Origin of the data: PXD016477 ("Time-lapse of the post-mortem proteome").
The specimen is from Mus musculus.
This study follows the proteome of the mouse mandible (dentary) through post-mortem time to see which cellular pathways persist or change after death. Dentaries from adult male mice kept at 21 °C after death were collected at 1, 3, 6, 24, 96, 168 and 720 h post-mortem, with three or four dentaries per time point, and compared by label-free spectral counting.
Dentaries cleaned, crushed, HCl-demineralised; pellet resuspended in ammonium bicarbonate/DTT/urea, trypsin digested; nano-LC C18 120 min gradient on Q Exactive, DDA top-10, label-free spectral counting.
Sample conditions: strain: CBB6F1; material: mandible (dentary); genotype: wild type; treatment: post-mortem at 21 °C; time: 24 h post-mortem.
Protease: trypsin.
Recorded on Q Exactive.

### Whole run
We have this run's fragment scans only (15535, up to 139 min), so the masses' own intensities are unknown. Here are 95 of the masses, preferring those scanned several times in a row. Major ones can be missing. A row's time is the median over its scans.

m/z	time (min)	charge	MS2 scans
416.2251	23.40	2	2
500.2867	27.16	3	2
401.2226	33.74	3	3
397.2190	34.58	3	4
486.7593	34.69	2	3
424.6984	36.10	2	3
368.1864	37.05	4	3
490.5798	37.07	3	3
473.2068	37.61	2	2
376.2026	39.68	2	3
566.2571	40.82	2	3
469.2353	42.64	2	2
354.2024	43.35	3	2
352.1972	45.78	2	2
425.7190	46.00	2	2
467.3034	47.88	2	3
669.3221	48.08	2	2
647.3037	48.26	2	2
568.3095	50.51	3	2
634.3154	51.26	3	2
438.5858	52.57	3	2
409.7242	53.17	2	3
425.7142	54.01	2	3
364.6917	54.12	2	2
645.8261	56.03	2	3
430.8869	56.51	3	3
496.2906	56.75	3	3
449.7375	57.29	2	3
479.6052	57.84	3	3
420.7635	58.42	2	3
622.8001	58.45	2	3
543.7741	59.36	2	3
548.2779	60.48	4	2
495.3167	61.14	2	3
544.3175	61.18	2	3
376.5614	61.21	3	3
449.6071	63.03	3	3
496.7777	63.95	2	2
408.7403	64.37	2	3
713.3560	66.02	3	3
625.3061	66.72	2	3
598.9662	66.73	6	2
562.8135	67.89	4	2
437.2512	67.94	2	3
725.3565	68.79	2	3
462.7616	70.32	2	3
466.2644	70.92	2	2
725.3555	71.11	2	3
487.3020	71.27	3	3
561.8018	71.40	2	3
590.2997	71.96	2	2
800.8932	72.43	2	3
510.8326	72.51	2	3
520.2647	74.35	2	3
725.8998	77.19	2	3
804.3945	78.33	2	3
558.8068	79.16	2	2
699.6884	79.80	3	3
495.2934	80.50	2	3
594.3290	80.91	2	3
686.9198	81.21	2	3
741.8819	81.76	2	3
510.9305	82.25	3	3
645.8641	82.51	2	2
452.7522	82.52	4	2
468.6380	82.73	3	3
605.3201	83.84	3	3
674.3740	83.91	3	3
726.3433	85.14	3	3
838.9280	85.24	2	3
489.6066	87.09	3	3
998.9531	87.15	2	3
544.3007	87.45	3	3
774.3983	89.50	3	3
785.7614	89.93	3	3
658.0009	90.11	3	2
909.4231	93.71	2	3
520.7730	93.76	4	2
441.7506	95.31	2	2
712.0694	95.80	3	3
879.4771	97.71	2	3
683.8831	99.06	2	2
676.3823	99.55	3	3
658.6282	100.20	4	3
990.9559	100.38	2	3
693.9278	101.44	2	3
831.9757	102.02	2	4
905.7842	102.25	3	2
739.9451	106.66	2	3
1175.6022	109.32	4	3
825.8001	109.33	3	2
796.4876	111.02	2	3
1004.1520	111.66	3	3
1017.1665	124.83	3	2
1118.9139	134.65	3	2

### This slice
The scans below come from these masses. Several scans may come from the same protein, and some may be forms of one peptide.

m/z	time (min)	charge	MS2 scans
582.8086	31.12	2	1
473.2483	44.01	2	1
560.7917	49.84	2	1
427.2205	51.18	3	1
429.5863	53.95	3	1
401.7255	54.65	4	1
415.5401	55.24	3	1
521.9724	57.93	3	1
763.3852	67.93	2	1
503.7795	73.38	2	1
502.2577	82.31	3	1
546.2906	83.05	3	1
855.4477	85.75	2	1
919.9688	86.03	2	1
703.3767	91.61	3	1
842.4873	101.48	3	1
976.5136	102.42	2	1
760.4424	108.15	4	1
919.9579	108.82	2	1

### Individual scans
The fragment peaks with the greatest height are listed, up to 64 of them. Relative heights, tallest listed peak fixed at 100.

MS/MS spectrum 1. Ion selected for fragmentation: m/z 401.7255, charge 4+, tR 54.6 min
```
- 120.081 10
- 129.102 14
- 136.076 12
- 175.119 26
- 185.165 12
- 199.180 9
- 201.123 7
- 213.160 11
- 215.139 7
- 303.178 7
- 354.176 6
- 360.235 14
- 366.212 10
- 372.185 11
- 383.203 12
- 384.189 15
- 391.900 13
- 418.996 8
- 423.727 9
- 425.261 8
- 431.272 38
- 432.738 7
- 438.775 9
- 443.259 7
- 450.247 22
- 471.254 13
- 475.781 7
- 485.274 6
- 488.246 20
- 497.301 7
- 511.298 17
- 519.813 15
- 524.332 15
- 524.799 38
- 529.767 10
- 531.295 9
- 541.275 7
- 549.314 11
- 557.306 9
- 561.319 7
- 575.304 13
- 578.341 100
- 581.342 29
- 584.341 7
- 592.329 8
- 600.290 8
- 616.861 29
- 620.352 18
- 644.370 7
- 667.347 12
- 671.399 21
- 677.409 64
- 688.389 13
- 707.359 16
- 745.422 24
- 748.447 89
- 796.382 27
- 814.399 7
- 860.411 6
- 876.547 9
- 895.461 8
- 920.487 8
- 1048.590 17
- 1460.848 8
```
Marked peaks: 360.24 y3, 431.27 y4, 578.34 y5, 677.41 y6, 748.45 y7, 876.55 y8, 438.78 y8^2, 1048.59 y10, 524.80 y10^2, 581.34 y11^2, 616.86 y12^2, 129.10 y1-H2O, 561.32 y5-NH3, 366.21 y7-NH3^2, 215.14 a2, 120.08 imm(F)
Hits:
1. IEEALGDKAVFAGRK (0.99)
Source protein: Beta-enolase (Eno3, P21550)

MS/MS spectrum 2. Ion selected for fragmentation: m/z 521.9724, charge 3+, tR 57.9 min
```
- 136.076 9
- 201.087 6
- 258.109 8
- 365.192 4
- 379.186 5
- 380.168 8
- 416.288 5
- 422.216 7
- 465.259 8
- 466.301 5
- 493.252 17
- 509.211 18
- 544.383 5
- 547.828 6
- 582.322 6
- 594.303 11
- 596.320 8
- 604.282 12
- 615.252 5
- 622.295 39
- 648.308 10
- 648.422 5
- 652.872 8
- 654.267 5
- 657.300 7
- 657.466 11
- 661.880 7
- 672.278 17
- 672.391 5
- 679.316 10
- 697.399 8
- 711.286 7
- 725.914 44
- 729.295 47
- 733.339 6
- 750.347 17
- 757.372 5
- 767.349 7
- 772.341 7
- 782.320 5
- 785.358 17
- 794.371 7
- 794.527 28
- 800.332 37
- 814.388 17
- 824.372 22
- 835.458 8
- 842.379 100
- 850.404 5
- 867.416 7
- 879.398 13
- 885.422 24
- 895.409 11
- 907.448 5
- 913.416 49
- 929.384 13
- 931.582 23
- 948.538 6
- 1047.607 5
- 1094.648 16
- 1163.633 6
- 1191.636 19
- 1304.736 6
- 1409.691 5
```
Marked peaks: 416.29 y4, 544.38 y5, 657.47 y6, 794.53 y7, 931.58 y8, 466.30 y8^2, 1094.65 y9, 547.83 y9^2, 661.88 y11^2, 697.40 y12^2, 725.91 y13^2, 907.45 b8, 1304.74 b12, 652.87 b12^2, 258.11 internal-GAE, 136.08 imm(Y)
Hits:
1. IGAEVYHHLKGVIK (0.99)
Source protein: Beta-enolase (Eno3, P21550)

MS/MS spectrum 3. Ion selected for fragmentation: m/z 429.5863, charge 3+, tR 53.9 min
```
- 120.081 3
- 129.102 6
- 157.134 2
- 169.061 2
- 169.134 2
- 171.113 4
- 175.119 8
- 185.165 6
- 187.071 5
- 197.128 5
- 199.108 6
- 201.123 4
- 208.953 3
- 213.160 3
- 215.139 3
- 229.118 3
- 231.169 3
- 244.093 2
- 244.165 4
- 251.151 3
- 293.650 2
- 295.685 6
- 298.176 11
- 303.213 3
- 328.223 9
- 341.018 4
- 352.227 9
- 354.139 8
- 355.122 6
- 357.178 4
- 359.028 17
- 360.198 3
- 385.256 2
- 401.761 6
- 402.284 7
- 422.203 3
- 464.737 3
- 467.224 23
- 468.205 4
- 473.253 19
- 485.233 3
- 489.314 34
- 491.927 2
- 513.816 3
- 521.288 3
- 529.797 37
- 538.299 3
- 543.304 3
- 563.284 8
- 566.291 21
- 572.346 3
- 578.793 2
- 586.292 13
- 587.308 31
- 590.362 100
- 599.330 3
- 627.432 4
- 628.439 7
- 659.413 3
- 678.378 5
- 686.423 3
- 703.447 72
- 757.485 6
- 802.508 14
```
Marked peaks: 175.12 y1, 303.21 y2, 402.28 y3, 489.31 y4, 590.36 y5, 295.69 y5^2, 703.45 y6, 352.23 y6^2, 802.51 y7, 401.76 y7^2, 485.23 b5, 385.26 y3-NH3, 572.35 y5-H2O, 686.42 y6-NH3, 513.82 y9-H2O^2, 169.06 b2-NH3, 354.14 b4-H2O, 355.12 b4-NH3, 467.22 b5-H2O, 468.21 b5-NH3, 566.29 b6-H2O, 185.17 internal-LV-CO, 187.07 internal-GE, 197.13 internal-IT-H2O, 213.16 internal-LV, 215.14 internal-IT, 244.09 internal-GGE, 357.18 internal-GGEL
Hits:
1. QGGELVITSVKR (0.99)
Source protein: Secreted frizzled-related protein 2 (Sfrp2, P97299)

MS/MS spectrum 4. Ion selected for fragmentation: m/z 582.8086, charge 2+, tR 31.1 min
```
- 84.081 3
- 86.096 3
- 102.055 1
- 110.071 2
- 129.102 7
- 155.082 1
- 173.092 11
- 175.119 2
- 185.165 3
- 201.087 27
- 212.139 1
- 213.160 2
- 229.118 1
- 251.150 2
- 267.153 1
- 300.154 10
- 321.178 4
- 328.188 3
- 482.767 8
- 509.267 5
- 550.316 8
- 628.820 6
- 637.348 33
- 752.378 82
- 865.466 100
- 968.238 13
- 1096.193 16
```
Marked peaks: 321.18 y3, 550.32 y5, 637.35 y6, 752.38 y7, 865.47 y8, 482.77 y9^2, 201.09 b2, 300.15 b3, 129.10 y1-H2O, 267.15 y5-NH3^2, 173.09 a2, 185.17 internal-VL-CO, 213.16 internal-VL, 229.12 internal-EV, 328.19 internal-VLD, 84.08 imm(K-NH3), 86.10 imm(L/I), 102.06 imm(E)
Hits:
1. AEVLDSTKSSK (0.99)
Source protein: Cytochrome b-c1 complex subunit Rieske, mitochondrial (Uqcrfs1, Q9CR68)

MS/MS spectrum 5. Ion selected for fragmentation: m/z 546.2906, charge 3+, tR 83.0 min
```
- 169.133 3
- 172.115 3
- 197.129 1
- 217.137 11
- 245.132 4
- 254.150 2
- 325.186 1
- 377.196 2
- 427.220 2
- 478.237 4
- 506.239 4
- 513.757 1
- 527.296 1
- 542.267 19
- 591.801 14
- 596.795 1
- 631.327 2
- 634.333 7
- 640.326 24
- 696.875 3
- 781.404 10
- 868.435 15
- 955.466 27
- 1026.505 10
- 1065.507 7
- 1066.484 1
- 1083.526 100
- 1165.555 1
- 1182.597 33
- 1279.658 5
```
Marked peaks: 377.20 y3, 506.24 y4, 634.33 y5, 781.40 y6, 868.44 y7, 955.47 y8, 478.24 y8^2, 1026.51 y9, 513.76 y9^2, 1083.53 y10, 542.27 y10^2, 1182.60 y11, 591.80 y11^2, 1279.66 y12, 640.33 y12^2, 427.22 y12^3, 696.88 y13^2, 245.13 b2, 1065.51 y10-H2O, 631.33 y12-H2O^2, 217.14 a2, 169.13 internal-PV-CO, 197.13 internal-PV, 254.15 internal-PVG, 325.19 internal-PVGA
Hits:
1. MILPVGASSFKEAMR (0.99)
Source protein: Beta-enolase (Eno3, P21550)

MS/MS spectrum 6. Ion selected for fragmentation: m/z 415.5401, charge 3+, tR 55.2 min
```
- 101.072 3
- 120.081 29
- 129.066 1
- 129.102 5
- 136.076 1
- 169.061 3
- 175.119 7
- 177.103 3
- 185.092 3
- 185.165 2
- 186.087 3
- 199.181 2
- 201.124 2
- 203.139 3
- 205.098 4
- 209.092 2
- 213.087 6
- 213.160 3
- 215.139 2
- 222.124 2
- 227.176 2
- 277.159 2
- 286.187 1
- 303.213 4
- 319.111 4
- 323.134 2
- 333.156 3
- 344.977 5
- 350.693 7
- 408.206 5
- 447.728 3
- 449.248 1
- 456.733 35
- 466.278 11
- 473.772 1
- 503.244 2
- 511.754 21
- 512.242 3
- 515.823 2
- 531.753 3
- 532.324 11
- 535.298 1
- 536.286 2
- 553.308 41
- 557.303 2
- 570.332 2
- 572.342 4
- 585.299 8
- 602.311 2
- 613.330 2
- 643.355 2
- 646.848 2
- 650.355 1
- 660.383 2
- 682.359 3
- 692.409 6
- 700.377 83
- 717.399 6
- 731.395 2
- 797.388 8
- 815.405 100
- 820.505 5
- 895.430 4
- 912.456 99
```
Marked peaks: 175.12 y1, 303.21 y2, 466.28 y3, 553.31 y4, 277.16 y4^2, 700.38 y5, 350.69 y5^2, 815.41 y6, 408.21 y6^2, 912.46 y7, 456.73 y7^2, 205.10 b2, 333.16 b3, 286.19 y2-NH3, 449.25 y3-NH3, 535.30 y4-H2O, 536.29 y4-NH3, 797.39 y6-H2O, 895.43 y7-NH3, 447.73 y7-H2O^2, 511.75 y8-H2O^2, 177.10 a2, 185.09 internal-PD-CO, 186.09 internal-GQ, 213.09 internal-PD, 101.07 imm(Q), 120.08 imm(F), 136.08 imm(Y)
Hits:
1. FGQPDFSYKR (0.99)
Source protein: Secreted frizzled-related protein 2 (Sfrp2, P97299)

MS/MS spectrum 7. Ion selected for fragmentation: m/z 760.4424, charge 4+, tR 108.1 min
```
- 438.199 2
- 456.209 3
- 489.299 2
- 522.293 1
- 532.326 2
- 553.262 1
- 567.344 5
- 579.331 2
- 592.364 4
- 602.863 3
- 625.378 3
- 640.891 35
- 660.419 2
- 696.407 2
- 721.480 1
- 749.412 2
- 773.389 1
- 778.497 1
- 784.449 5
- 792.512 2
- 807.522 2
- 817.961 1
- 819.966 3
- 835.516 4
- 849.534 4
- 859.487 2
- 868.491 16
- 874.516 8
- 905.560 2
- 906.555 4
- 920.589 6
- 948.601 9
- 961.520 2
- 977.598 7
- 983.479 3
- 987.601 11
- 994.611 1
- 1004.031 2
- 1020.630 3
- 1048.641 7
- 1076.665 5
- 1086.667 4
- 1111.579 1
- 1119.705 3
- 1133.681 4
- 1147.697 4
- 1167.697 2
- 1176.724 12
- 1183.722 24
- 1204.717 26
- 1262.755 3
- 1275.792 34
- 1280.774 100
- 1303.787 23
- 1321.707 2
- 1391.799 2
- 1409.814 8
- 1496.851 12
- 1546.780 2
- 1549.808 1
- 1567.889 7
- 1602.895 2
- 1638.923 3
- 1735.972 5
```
Marked peaks: 532.33 y4, 660.42 y5, 874.52 y7, 987.60 y8, 1086.67 y9, 1183.72 y10, 592.36 y10^2, 1280.77 y11, 640.89 y11^2, 1409.81 y12, 1496.85 y13, 1567.89 y14, 784.45 y14^2, 1638.92 y15, 819.97 y15^2, 1735.97 y16, 868.49 y16^2, 579.33 y16^3, 625.38 b7, 835.52 b9, 948.60 b10, 1076.67 b11, 1133.68 b12, 567.34 b12^2, 1204.72 b13, 602.86 b13^2, 1303.79 b14, 1262.76 y11-H2O, 1391.80 y12-H2O, 696.41 y12-H2O^2, 859.49 y16-H2O^2, 807.52 a9, 1176.72 a13, 1275.79 a14, 456.21 internal-PAASE, 522.29 internal-PPVLD, 553.26 internal-PAASEP
Hits:
1. GVAGALRPLLQGAVPAASEPPVLDVKRPFL (0.99)
Source protein: Cytochrome b-c1 complex subunit Rieske, mitochondrial (Uqcrfs1, Q9CR68)

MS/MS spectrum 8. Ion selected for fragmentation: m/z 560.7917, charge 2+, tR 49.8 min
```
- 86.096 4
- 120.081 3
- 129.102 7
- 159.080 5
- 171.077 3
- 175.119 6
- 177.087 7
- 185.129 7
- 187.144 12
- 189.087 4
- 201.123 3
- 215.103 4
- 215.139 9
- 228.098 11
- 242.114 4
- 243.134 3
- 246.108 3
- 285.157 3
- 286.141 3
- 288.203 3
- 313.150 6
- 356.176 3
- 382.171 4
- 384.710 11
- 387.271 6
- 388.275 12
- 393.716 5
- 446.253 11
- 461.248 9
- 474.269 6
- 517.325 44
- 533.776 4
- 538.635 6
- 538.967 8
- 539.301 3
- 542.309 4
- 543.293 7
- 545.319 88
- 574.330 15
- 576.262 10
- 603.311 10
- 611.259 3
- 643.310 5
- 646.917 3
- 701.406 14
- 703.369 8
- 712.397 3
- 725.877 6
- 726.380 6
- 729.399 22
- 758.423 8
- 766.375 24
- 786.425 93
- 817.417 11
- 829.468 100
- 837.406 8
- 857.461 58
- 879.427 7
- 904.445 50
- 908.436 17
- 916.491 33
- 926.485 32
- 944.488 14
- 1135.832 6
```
Marked peaks: 177.09 y2, 576.26 y7, 446.25 b4, 545.32 b5, 729.40 b7, 786.43 b8, 393.72 b8^2, 857.46 b9, 944.49 b10, 246.11 y3-H2O, 384.71 b8-H2O^2, 926.49 b10-H2O, 517.33 a5, 701.41 a7, 829.47 a9, 171.08 internal-ST-H2O, 189.09 internal-ST, 242.11 internal-PSG, 313.15 internal-PSGA, 120.08 imm(F)
Hits:
1. FRAAVPSGASTG (0.99)
Source protein: Beta-enolase (Eno3, P21550) (or a close relative)

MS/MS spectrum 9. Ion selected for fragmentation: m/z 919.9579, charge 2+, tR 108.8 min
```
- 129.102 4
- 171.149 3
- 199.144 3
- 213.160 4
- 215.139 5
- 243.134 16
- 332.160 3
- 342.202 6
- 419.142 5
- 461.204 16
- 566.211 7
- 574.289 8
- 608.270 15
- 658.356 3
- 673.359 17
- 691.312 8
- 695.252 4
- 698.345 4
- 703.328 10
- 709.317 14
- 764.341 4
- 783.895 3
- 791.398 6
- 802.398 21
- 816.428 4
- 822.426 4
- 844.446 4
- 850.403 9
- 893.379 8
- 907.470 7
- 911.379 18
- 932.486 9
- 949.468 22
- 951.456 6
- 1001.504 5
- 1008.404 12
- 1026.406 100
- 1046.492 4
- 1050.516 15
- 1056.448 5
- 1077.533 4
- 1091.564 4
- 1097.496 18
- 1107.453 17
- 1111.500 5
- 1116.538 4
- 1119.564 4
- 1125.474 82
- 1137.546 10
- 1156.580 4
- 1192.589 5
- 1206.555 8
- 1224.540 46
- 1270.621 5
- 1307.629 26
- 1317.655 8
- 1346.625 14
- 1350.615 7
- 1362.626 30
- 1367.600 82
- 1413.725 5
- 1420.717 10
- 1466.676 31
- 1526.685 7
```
Marked peaks: 243.13 b2, 342.20 b3, 673.36 b6, 802.40 b7, 949.47 b8, 1050.52 b9, 1137.55 b10, 1367.60 b12, 1466.68 b13, 215.14 a2, 332.16 internal-PAY, 419.14 internal-TSDD, 461.20 internal-PAYE, 608.27 internal-PAYEF, 709.32 internal-PAYEFT
Hits:
1. LEVPAYEFTSDDVVVVG (0.99)
Source protein: Cytochrome b-c1 complex subunit Rieske, mitochondrial (Uqcrfs1, Q9CR68)

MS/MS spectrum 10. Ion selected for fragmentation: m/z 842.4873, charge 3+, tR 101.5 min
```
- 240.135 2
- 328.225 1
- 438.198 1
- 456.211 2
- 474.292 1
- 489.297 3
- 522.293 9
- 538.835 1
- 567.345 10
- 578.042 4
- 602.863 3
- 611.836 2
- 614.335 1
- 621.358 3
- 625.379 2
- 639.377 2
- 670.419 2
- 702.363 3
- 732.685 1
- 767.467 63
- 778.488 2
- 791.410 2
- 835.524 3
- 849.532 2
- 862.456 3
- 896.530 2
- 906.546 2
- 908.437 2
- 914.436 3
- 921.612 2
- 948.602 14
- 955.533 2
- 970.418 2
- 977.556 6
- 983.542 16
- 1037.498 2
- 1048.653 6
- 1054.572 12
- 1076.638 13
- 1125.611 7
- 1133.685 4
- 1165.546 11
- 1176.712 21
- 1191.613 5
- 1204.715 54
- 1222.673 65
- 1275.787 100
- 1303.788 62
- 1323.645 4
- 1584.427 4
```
Compared with scan 7, the neutral mass is about 513.30 Da lighter. Shared peaks include that scan's b7, b9, b10, b12, b12^2, b13, b13^2 and b14. Moved by the same mass: scan 7's y8 to 474.29 (y4 here), y10 to 670.42 (y6 here), y11 to 767.47 (y7 here), y13 to 983.54 (y9 here), y14 to 1054.57 (y10 here).
Marked peaks: 474.29 y4, 670.42 y6, 767.47 y7, 983.54 y9, 1054.57 y10, 1125.61 y11, 1222.67 y12, 611.84 y12^2, 625.38 b7, 835.52 b9, 948.60 b10, 1076.64 b11, 538.84 b11^2, 1133.69 b12, 567.35 b12^2, 1204.72 b13, 602.86 b13^2, 1303.79 b14, 1275.79 a14, 240.14 internal-PAA, 456.21 internal-PAASE, 522.29 internal-PPVLD, 621.36 internal-PPVLDV
Hits:
1. GVAGALRPLLQGAVPAASEPPVLDVK (0.99)
Source protein: Cytochrome b-c1 complex subunit Rieske, mitochondrial (Uqcrfs1, Q9CR68)

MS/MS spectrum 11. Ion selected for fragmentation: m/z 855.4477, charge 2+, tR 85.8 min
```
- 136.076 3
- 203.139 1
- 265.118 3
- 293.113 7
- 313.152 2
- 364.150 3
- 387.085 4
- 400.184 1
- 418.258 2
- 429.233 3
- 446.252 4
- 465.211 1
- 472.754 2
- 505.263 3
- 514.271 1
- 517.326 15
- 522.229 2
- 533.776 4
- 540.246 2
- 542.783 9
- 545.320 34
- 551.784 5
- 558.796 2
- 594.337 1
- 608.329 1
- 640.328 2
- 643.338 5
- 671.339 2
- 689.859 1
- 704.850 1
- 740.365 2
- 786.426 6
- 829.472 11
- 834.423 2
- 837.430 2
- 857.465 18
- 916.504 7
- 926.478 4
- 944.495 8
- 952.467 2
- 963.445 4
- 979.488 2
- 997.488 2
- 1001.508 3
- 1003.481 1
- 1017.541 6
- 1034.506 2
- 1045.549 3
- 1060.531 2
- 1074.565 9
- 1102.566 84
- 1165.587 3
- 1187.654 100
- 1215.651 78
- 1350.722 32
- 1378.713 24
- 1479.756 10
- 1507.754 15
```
Relative to scan 8, this peptide measures about 589.31 Da heavier. Shared peaks include scan 8's b4, b5, b8, b9 and b10.
Marked peaks: 203.14 y2, 608.33 y5, 446.25 b4, 545.32 b5, 786.43 b8, 857.47 b9, 429.23 b9^2, 944.50 b10, 472.75 b10^2, 1045.55 b11, 1102.57 b12, 551.78 b12^2, 1215.65 b13, 1378.71 b14, 689.86 b14^2, 1507.75 b15, 926.48 b10-H2O, 514.27 b11-H2O^2, 542.78 b12-H2O^2, 418.26 a4, 517.33 a5, 829.47 a9, 916.50 a10, 1074.57 a12, 1187.65 a13, 1350.72 a14, 1479.76 a15, 265.12 internal-YE-CO, 293.11 internal-YE, 313.15 internal-PSGA, 364.15 internal-YEA, 400.18 internal-PSGAS, 136.08 imm(Y)
Hits:
1. FRAAVPSGASTGIYEAL (0.99)
Source protein: Beta-enolase (Eno3, P21550) (or a close relative)

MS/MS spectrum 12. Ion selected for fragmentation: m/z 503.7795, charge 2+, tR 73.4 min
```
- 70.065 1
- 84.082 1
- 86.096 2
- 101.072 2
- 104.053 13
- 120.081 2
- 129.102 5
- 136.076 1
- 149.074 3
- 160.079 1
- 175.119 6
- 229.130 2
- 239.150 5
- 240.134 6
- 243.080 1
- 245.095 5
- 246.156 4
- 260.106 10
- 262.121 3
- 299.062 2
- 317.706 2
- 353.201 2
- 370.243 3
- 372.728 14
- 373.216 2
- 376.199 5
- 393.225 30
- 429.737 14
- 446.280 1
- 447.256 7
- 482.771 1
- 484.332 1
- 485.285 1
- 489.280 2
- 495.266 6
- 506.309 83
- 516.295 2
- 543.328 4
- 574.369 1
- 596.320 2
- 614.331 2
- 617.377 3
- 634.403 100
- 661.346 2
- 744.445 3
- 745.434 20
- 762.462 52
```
Marked peaks: 175.12 y1, 246.16 y2, 393.23 y3, 506.31 y4, 634.40 y5, 317.71 y5^2, 762.46 y6, 447.26 y7^2, 245.10 b2, 614.33 b5, 229.13 y2-NH3, 376.20 y3-NH3, 489.28 y4-NH3, 617.38 y5-NH3, 745.43 y6-NH3, 596.32 b5-H2O, 495.27 prec-NH3^2, 260.11 internal-MQ, 370.24 internal-QKI, 84.08 imm(K-NH3), 86.10 imm(L/I), 101.07 imm(Q), 104.05 imm(M), 120.08 imm(F)
Hits:
1. [+42.0106]-AMQKIFAR (0.99)
Source protein: Beta-enolase (Eno3, P21550)

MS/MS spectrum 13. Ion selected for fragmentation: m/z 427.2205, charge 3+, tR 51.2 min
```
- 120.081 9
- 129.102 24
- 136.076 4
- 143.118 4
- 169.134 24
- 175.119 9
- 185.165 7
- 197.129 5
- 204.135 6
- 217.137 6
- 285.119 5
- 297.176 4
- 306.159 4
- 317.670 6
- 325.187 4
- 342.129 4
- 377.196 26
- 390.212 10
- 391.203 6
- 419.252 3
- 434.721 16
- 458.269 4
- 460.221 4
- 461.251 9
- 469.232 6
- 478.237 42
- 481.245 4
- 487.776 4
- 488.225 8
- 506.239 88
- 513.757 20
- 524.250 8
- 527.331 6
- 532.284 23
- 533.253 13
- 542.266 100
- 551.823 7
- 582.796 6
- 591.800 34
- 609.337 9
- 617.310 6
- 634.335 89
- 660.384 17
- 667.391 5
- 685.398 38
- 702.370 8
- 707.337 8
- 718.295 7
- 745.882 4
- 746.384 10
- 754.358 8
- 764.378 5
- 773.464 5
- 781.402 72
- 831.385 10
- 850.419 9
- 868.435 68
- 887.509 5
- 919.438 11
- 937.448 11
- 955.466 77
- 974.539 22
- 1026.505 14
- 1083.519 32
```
Against scan 5, this peptide measures about 357.21 Da lighter. The peaks in common include scan 5's y7, y8, y8^2, y9, y9^2, y10, y10^2 and y11^2.
Marked peaks: 175.12 y1, 306.16 y2, 377.20 y3, 506.24 y4, 634.34 y5, 317.67 y5^2, 781.40 y6, 391.20 y6^2, 868.44 y7, 434.72 y7^2, 955.47 y8, 478.24 y8^2, 1026.51 y9, 513.76 y9^2, 1083.52 y10, 542.27 y10^2, 591.80 y11^2, 197.13 b2, 325.19 b4, 488.23 y4-H2O, 617.31 y5-NH3, 764.38 y6-NH3, 850.42 y7-H2O, 937.45 y8-H2O, 469.23 y8-H2O^2, 582.80 y11-H2O^2, 481.25 b6-H2O, 169.13 a2, 460.22 internal-KEAM, 120.08 imm(F)
Hits:
1. PVGASSFKEAMR (0.99)
Source protein: Beta-enolase (Eno3, P21550)

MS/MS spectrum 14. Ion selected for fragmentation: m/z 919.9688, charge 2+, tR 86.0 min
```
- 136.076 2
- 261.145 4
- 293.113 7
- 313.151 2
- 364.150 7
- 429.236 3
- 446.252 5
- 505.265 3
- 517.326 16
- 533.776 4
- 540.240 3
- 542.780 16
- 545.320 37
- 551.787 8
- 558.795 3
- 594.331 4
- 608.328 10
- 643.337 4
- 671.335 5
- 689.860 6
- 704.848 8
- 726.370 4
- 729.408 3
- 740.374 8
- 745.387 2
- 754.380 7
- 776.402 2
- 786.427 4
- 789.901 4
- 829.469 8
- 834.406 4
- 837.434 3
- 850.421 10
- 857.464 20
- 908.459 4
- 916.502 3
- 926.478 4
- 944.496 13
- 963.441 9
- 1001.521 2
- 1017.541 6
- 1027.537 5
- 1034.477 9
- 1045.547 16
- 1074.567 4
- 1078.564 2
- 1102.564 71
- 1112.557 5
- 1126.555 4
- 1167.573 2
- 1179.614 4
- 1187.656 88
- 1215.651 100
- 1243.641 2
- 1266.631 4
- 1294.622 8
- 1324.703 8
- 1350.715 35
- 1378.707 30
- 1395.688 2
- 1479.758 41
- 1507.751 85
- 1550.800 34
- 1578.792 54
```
Relative to scan 11, the neutral mass is about 129.04 Da heavier. The peaks in common include scan 11's b10, b11, b12, b12^2, b13, b14, b14^2 and b15.
Marked peaks: 261.15 y2, 1294.62 y13, 446.25 b4, 545.32 b5, 729.41 b7, 786.43 b8, 857.46 b9, 429.24 b9^2, 944.50 b10, 1045.55 b11, 1102.56 b12, 551.79 b12^2, 1215.65 b13, 608.33 b13^2, 1378.71 b14, 689.86 b14^2, 1507.75 b15, 754.38 b15^2, 1578.79 b16, 789.90 b16^2, 926.48 b10-H2O, 1027.54 b11-H2O, 542.78 b12-H2O^2, 837.43 b17-H2O^2, 517.33 a5, 829.47 a9, 916.50 a10, 1074.57 a12, 1187.66 a13, 1350.72 a14, 1479.76 a15, 1550.80 a16, 293.11 internal-YE, 313.15 internal-PSGA, 364.15 internal-YEA, 136.08 imm(Y)
Hits:
1. FRAAVPSGASTGIYEALE (0.99)
Source protein: Beta-enolase (Eno3, P21550) (or a close relative)

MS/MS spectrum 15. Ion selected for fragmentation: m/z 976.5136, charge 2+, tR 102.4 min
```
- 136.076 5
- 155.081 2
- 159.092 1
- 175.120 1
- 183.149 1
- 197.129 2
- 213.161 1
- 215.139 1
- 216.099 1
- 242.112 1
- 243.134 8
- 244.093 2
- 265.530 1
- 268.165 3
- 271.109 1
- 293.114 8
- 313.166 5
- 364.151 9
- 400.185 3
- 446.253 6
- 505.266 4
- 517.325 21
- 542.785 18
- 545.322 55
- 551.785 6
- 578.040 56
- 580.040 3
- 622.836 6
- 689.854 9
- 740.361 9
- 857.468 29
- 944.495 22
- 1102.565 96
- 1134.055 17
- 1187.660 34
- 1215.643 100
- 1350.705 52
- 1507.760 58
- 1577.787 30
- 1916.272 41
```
Compared with scan 14, this peptide measures about 113.09 Da heavier. Shared peaks include scan 14's b5, b9, b10, b12, b12^2, b13, b14^2 and b15.
Marked peaks: 1577.79 y16, 446.25 b4, 545.32 b5, 857.47 b9, 944.50 b10, 1102.57 b12, 551.79 b12^2, 1215.64 b13, 689.85 b14^2, 1507.76 b15, 243.13 y2-H2O, 542.79 b12-H2O^2, 517.33 a5, 1187.66 a13, 197.13 internal-VP, 216.10 internal-SGA, 242.11 internal-PSG, 268.17 internal-AVP, 293.11 internal-YE, 364.15 internal-YEA, 400.19 internal-PSGAS, 136.08 imm(Y)
Hits:
1. FRAAVPSGASTGIYEALEL (0.99)
Source protein: Beta-enolase (Eno3, P21550) (or a close relative)

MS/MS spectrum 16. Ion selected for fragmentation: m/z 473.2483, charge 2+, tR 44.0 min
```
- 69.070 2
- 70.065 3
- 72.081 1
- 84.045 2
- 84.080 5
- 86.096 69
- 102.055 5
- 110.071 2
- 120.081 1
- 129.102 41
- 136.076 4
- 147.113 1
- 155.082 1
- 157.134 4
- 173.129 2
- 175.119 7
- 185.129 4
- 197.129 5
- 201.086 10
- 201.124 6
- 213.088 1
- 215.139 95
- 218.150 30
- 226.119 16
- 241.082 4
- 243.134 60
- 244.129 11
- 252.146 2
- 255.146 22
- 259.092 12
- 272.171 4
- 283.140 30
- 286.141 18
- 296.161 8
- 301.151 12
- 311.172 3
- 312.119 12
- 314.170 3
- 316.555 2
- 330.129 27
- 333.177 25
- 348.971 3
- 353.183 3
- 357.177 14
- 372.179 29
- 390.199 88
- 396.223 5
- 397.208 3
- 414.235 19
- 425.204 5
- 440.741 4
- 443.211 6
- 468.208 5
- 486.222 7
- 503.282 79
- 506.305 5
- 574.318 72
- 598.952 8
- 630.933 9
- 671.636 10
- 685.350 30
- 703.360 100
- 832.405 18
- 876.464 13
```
Against scan 1, this peptide measures about 658.39 Da lighter. Moved by the same mass, divided by the ion's charge: that scan's y8 to 218.15 (y2 here), y10 to 390.20 (y4 here), y11^2 to 252.15 (y5^2 here).
Marked peaks: 218.15 y2, 333.18 y3, 390.20 y4, 503.28 y5, 252.15 y5^2, 574.32 y6, 703.36 y7, 832.41 y8, 243.13 b2, 372.18 b3, 443.21 b4, 201.12 y2-NH3, 685.35 y7-H2O, 425.20 b4-H2O, 215.14 a2, 157.13 internal-AL-CO, 185.13 internal-AL, 201.09 internal-EA, 241.08 internal-EE-H2O, 244.13 internal-DK, 259.09 internal-EE, 286.14 internal-LGD, 296.16 internal-EAL-H2O, 301.15 internal-GDK, 312.12 internal-EEA-H2O, 314.17 internal-EAL, 330.13 internal-EEA, 357.18 internal-ALGD, 414.24 internal-LGDK, 84.05 imm(E-H2O), 84.08 imm(K-NH3), 86.10 imm(L/I), 102.06 imm(E)
Hits:
1. IEEALGDKA (0.99)
Source protein: Beta-enolase (Eno3, P21550)

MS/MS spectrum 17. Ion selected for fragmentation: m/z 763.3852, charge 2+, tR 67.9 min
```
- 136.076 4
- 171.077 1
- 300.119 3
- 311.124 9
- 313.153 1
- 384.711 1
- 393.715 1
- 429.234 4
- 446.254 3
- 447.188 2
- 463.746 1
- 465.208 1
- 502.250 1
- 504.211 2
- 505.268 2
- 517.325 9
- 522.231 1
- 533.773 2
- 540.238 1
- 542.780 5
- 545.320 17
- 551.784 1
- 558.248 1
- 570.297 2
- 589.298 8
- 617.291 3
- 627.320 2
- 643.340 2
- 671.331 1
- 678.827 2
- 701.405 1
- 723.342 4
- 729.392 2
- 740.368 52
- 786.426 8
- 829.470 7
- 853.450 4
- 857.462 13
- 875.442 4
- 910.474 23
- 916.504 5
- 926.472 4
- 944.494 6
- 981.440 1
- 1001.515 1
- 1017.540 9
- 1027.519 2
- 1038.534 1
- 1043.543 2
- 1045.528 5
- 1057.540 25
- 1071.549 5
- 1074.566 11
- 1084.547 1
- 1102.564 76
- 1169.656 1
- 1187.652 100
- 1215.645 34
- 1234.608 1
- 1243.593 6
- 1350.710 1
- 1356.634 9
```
Compared with scan 11, this peptide measures about 184.12 Da lighter. Recurring here: that scan's b5, b8, b9, b9^2, b10, b12, b12^2 and b13.
Marked peaks: 311.12 y2, 981.44 y10, 446.25 b4, 545.32 b5, 786.43 b8, 393.72 b8^2, 857.46 b9, 429.23 b9^2, 944.49 b10, 1102.56 b12, 551.78 b12^2, 1215.65 b13, 384.71 b8-H2O^2, 926.47 b10-H2O, 463.75 b10-H2O^2, 1027.52 b11-H2O, 1084.55 b12-H2O, 542.78 b12-H2O^2, 517.33 a5, 829.47 a9, 916.50 a10, 1074.57 a12, 1187.65 a13, 313.15 internal-PSGA, 136.08 imm(Y)
Hits:
1. FRAAVPSGASTGIYE (0.99)
Source protein: Beta-enolase (Eno3, P21550) (or a close relative)

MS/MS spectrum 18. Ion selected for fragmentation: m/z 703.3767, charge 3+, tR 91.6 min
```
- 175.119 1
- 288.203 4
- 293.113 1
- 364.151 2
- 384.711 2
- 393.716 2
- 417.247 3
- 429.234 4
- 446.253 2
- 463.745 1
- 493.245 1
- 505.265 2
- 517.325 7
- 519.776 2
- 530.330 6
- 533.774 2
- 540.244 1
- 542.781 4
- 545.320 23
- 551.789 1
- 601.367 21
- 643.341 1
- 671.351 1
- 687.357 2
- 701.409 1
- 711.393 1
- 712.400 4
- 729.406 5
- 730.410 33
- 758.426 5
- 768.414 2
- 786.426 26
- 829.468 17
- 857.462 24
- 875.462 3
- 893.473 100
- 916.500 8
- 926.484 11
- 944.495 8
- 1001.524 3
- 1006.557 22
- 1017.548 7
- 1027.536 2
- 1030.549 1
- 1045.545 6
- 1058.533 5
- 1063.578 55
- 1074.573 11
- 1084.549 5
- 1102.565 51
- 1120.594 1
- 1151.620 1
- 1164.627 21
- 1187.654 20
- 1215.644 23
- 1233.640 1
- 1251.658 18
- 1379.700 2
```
Relative to scan 15, this peptide measures about 156.10 Da heavier. The peaks in common include that scan's b4, b5, b9, b10, b12, b12^2 and b13.
Marked peaks: 175.12 y1, 288.20 y2, 417.25 y3, 530.33 y4, 601.37 y5, 730.41 y6, 893.47 y7, 1006.56 y8, 1063.58 y9, 1164.63 y10, 1251.66 y11, 446.25 b4, 545.32 b5, 729.41 b7, 786.43 b8, 393.72 b8^2, 857.46 b9, 429.23 b9^2, 944.50 b10, 1045.55 b11, 1102.57 b12, 551.79 b12^2, 1215.64 b13, 712.40 y6-H2O, 875.46 y7-H2O, 1233.64 y11-H2O, 711.39 b7-H2O, 768.41 b8-H2O, 384.71 b8-H2O^2, 926.48 b10-H2O, 463.75 b10-H2O^2, 1027.54 b11-H2O, 1084.55 b12-H2O, 542.78 b12-H2O^2, 517.33 a5, 701.41 a7, 758.43 a8, 829.47 a9, 916.50 a10, 1017.55 a11, 1074.57 a12, 1187.65 a13, 293.11 internal-YE, 364.15 internal-YEA
Hits:
1. FRAAVPSGASTGIYEALELR (0.99)
Source protein: Beta-enolase (Eno3, P21550) (or a close relative)

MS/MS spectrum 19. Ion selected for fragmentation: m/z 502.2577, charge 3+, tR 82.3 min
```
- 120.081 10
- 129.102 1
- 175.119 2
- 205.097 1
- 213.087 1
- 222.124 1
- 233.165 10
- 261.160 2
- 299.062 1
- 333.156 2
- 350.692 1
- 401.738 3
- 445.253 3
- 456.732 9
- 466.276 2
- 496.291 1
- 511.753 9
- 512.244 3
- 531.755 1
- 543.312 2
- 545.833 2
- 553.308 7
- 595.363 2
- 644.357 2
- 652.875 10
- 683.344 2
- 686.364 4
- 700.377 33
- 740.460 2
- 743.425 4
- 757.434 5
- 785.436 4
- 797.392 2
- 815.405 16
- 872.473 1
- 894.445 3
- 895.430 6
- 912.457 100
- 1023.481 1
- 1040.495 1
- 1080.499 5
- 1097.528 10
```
Against scan 6, the neutral mass is about 260.15 Da heavier. The peaks in common include scan 6's y1, y3, y4, y5, y5^2, y6, y7 and y7^2.
Marked peaks: 175.12 y1, 466.28 y3, 553.31 y4, 700.38 y5, 350.69 y5^2, 815.41 y6, 912.46 y7, 456.73 y7^2, 1097.53 y9, 261.16 b2, 683.34 y5-NH3, 797.39 y6-H2O, 894.45 y7-H2O, 895.43 y7-NH3, 1023.48 y8-NH3, 511.75 y8-H2O^2, 512.24 y8-NH3^2, 1080.50 y9-NH3, 233.17 a2, 205.10 internal-FG, 213.09 internal-PD, 333.16 internal-FGQ, 120.08 imm(F)
Hits:
1. FLFGQPDFSYKR (0.99)
Source protein: Secreted frizzled-related protein 2 (Sfrp2, P97299)

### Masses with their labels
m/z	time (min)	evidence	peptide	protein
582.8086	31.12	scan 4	AEVLDSTKSSK	Uqcrfs1
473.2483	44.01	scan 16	IEEALGDKA	Eno3
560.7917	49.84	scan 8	FRAAVPSGASTG	Eno3 (or a close relative)
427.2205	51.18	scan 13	PVGASSFKEAMR	Eno3
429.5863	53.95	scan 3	QGGELVITSVKR	Sfrp2
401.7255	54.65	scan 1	IEEALGDKAVFAGRK	Eno3
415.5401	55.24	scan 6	FGQPDFSYKR	Sfrp2
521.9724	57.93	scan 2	IGAEVYHHLKGVIK	Eno3
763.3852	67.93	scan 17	FRAAVPSGASTGIYE	Eno3 (or a close relative)
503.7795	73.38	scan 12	[+42.0106]-AMQKIFAR	Eno3
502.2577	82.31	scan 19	FLFGQPDFSYKR	Sfrp2
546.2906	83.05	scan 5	MILPVGASSFKEAMR	Eno3
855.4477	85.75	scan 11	FRAAVPSGASTGIYEAL	Eno3 (or a close relative)
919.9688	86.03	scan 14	FRAAVPSGASTGIYEALE	Eno3 (or a close relative)
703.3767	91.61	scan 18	FRAAVPSGASTGIYEALELR	Eno3 (or a close relative)
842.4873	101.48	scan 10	GVAGALRPLLQGAVPAASEPPVLDVK	Uqcrfs1
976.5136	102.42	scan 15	FRAAVPSGASTGIYEALEL	Eno3 (or a close relative)
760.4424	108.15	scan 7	GVAGALRPLLQGAVPAASEPPVLDVKRPFL	Uqcrfs1
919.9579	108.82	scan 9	LEVPAYEFTSDDVVVVG	Uqcrfs1

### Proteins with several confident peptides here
- Scans 1, 2, 5, 8, 11, 12, 13, 14, 15, 16, 17 and 18: 12 peptides of Beta-enolase (Eno3, P21550). These scans cover residues 2-9, 31-50, 169-197 and 413-427 of its 434 residues. 6 of the peptides could also come from a close relative.
- Scans 3, 6 and 19: 3 peptides of Secreted frizzled-related protein 2 (Sfrp2, P97299). These scans cover residues 26-37 and 264-275 of its 295 residues.
- Scans 4, 7, 9 and 10: 4 peptides of Cytochrome b-c1 complex subunit Rieske, mitochondrial (Uqcrfs1, Q9CR68). These scans cover residues 21-50, 94-104 and 258-274 of its 274 residues.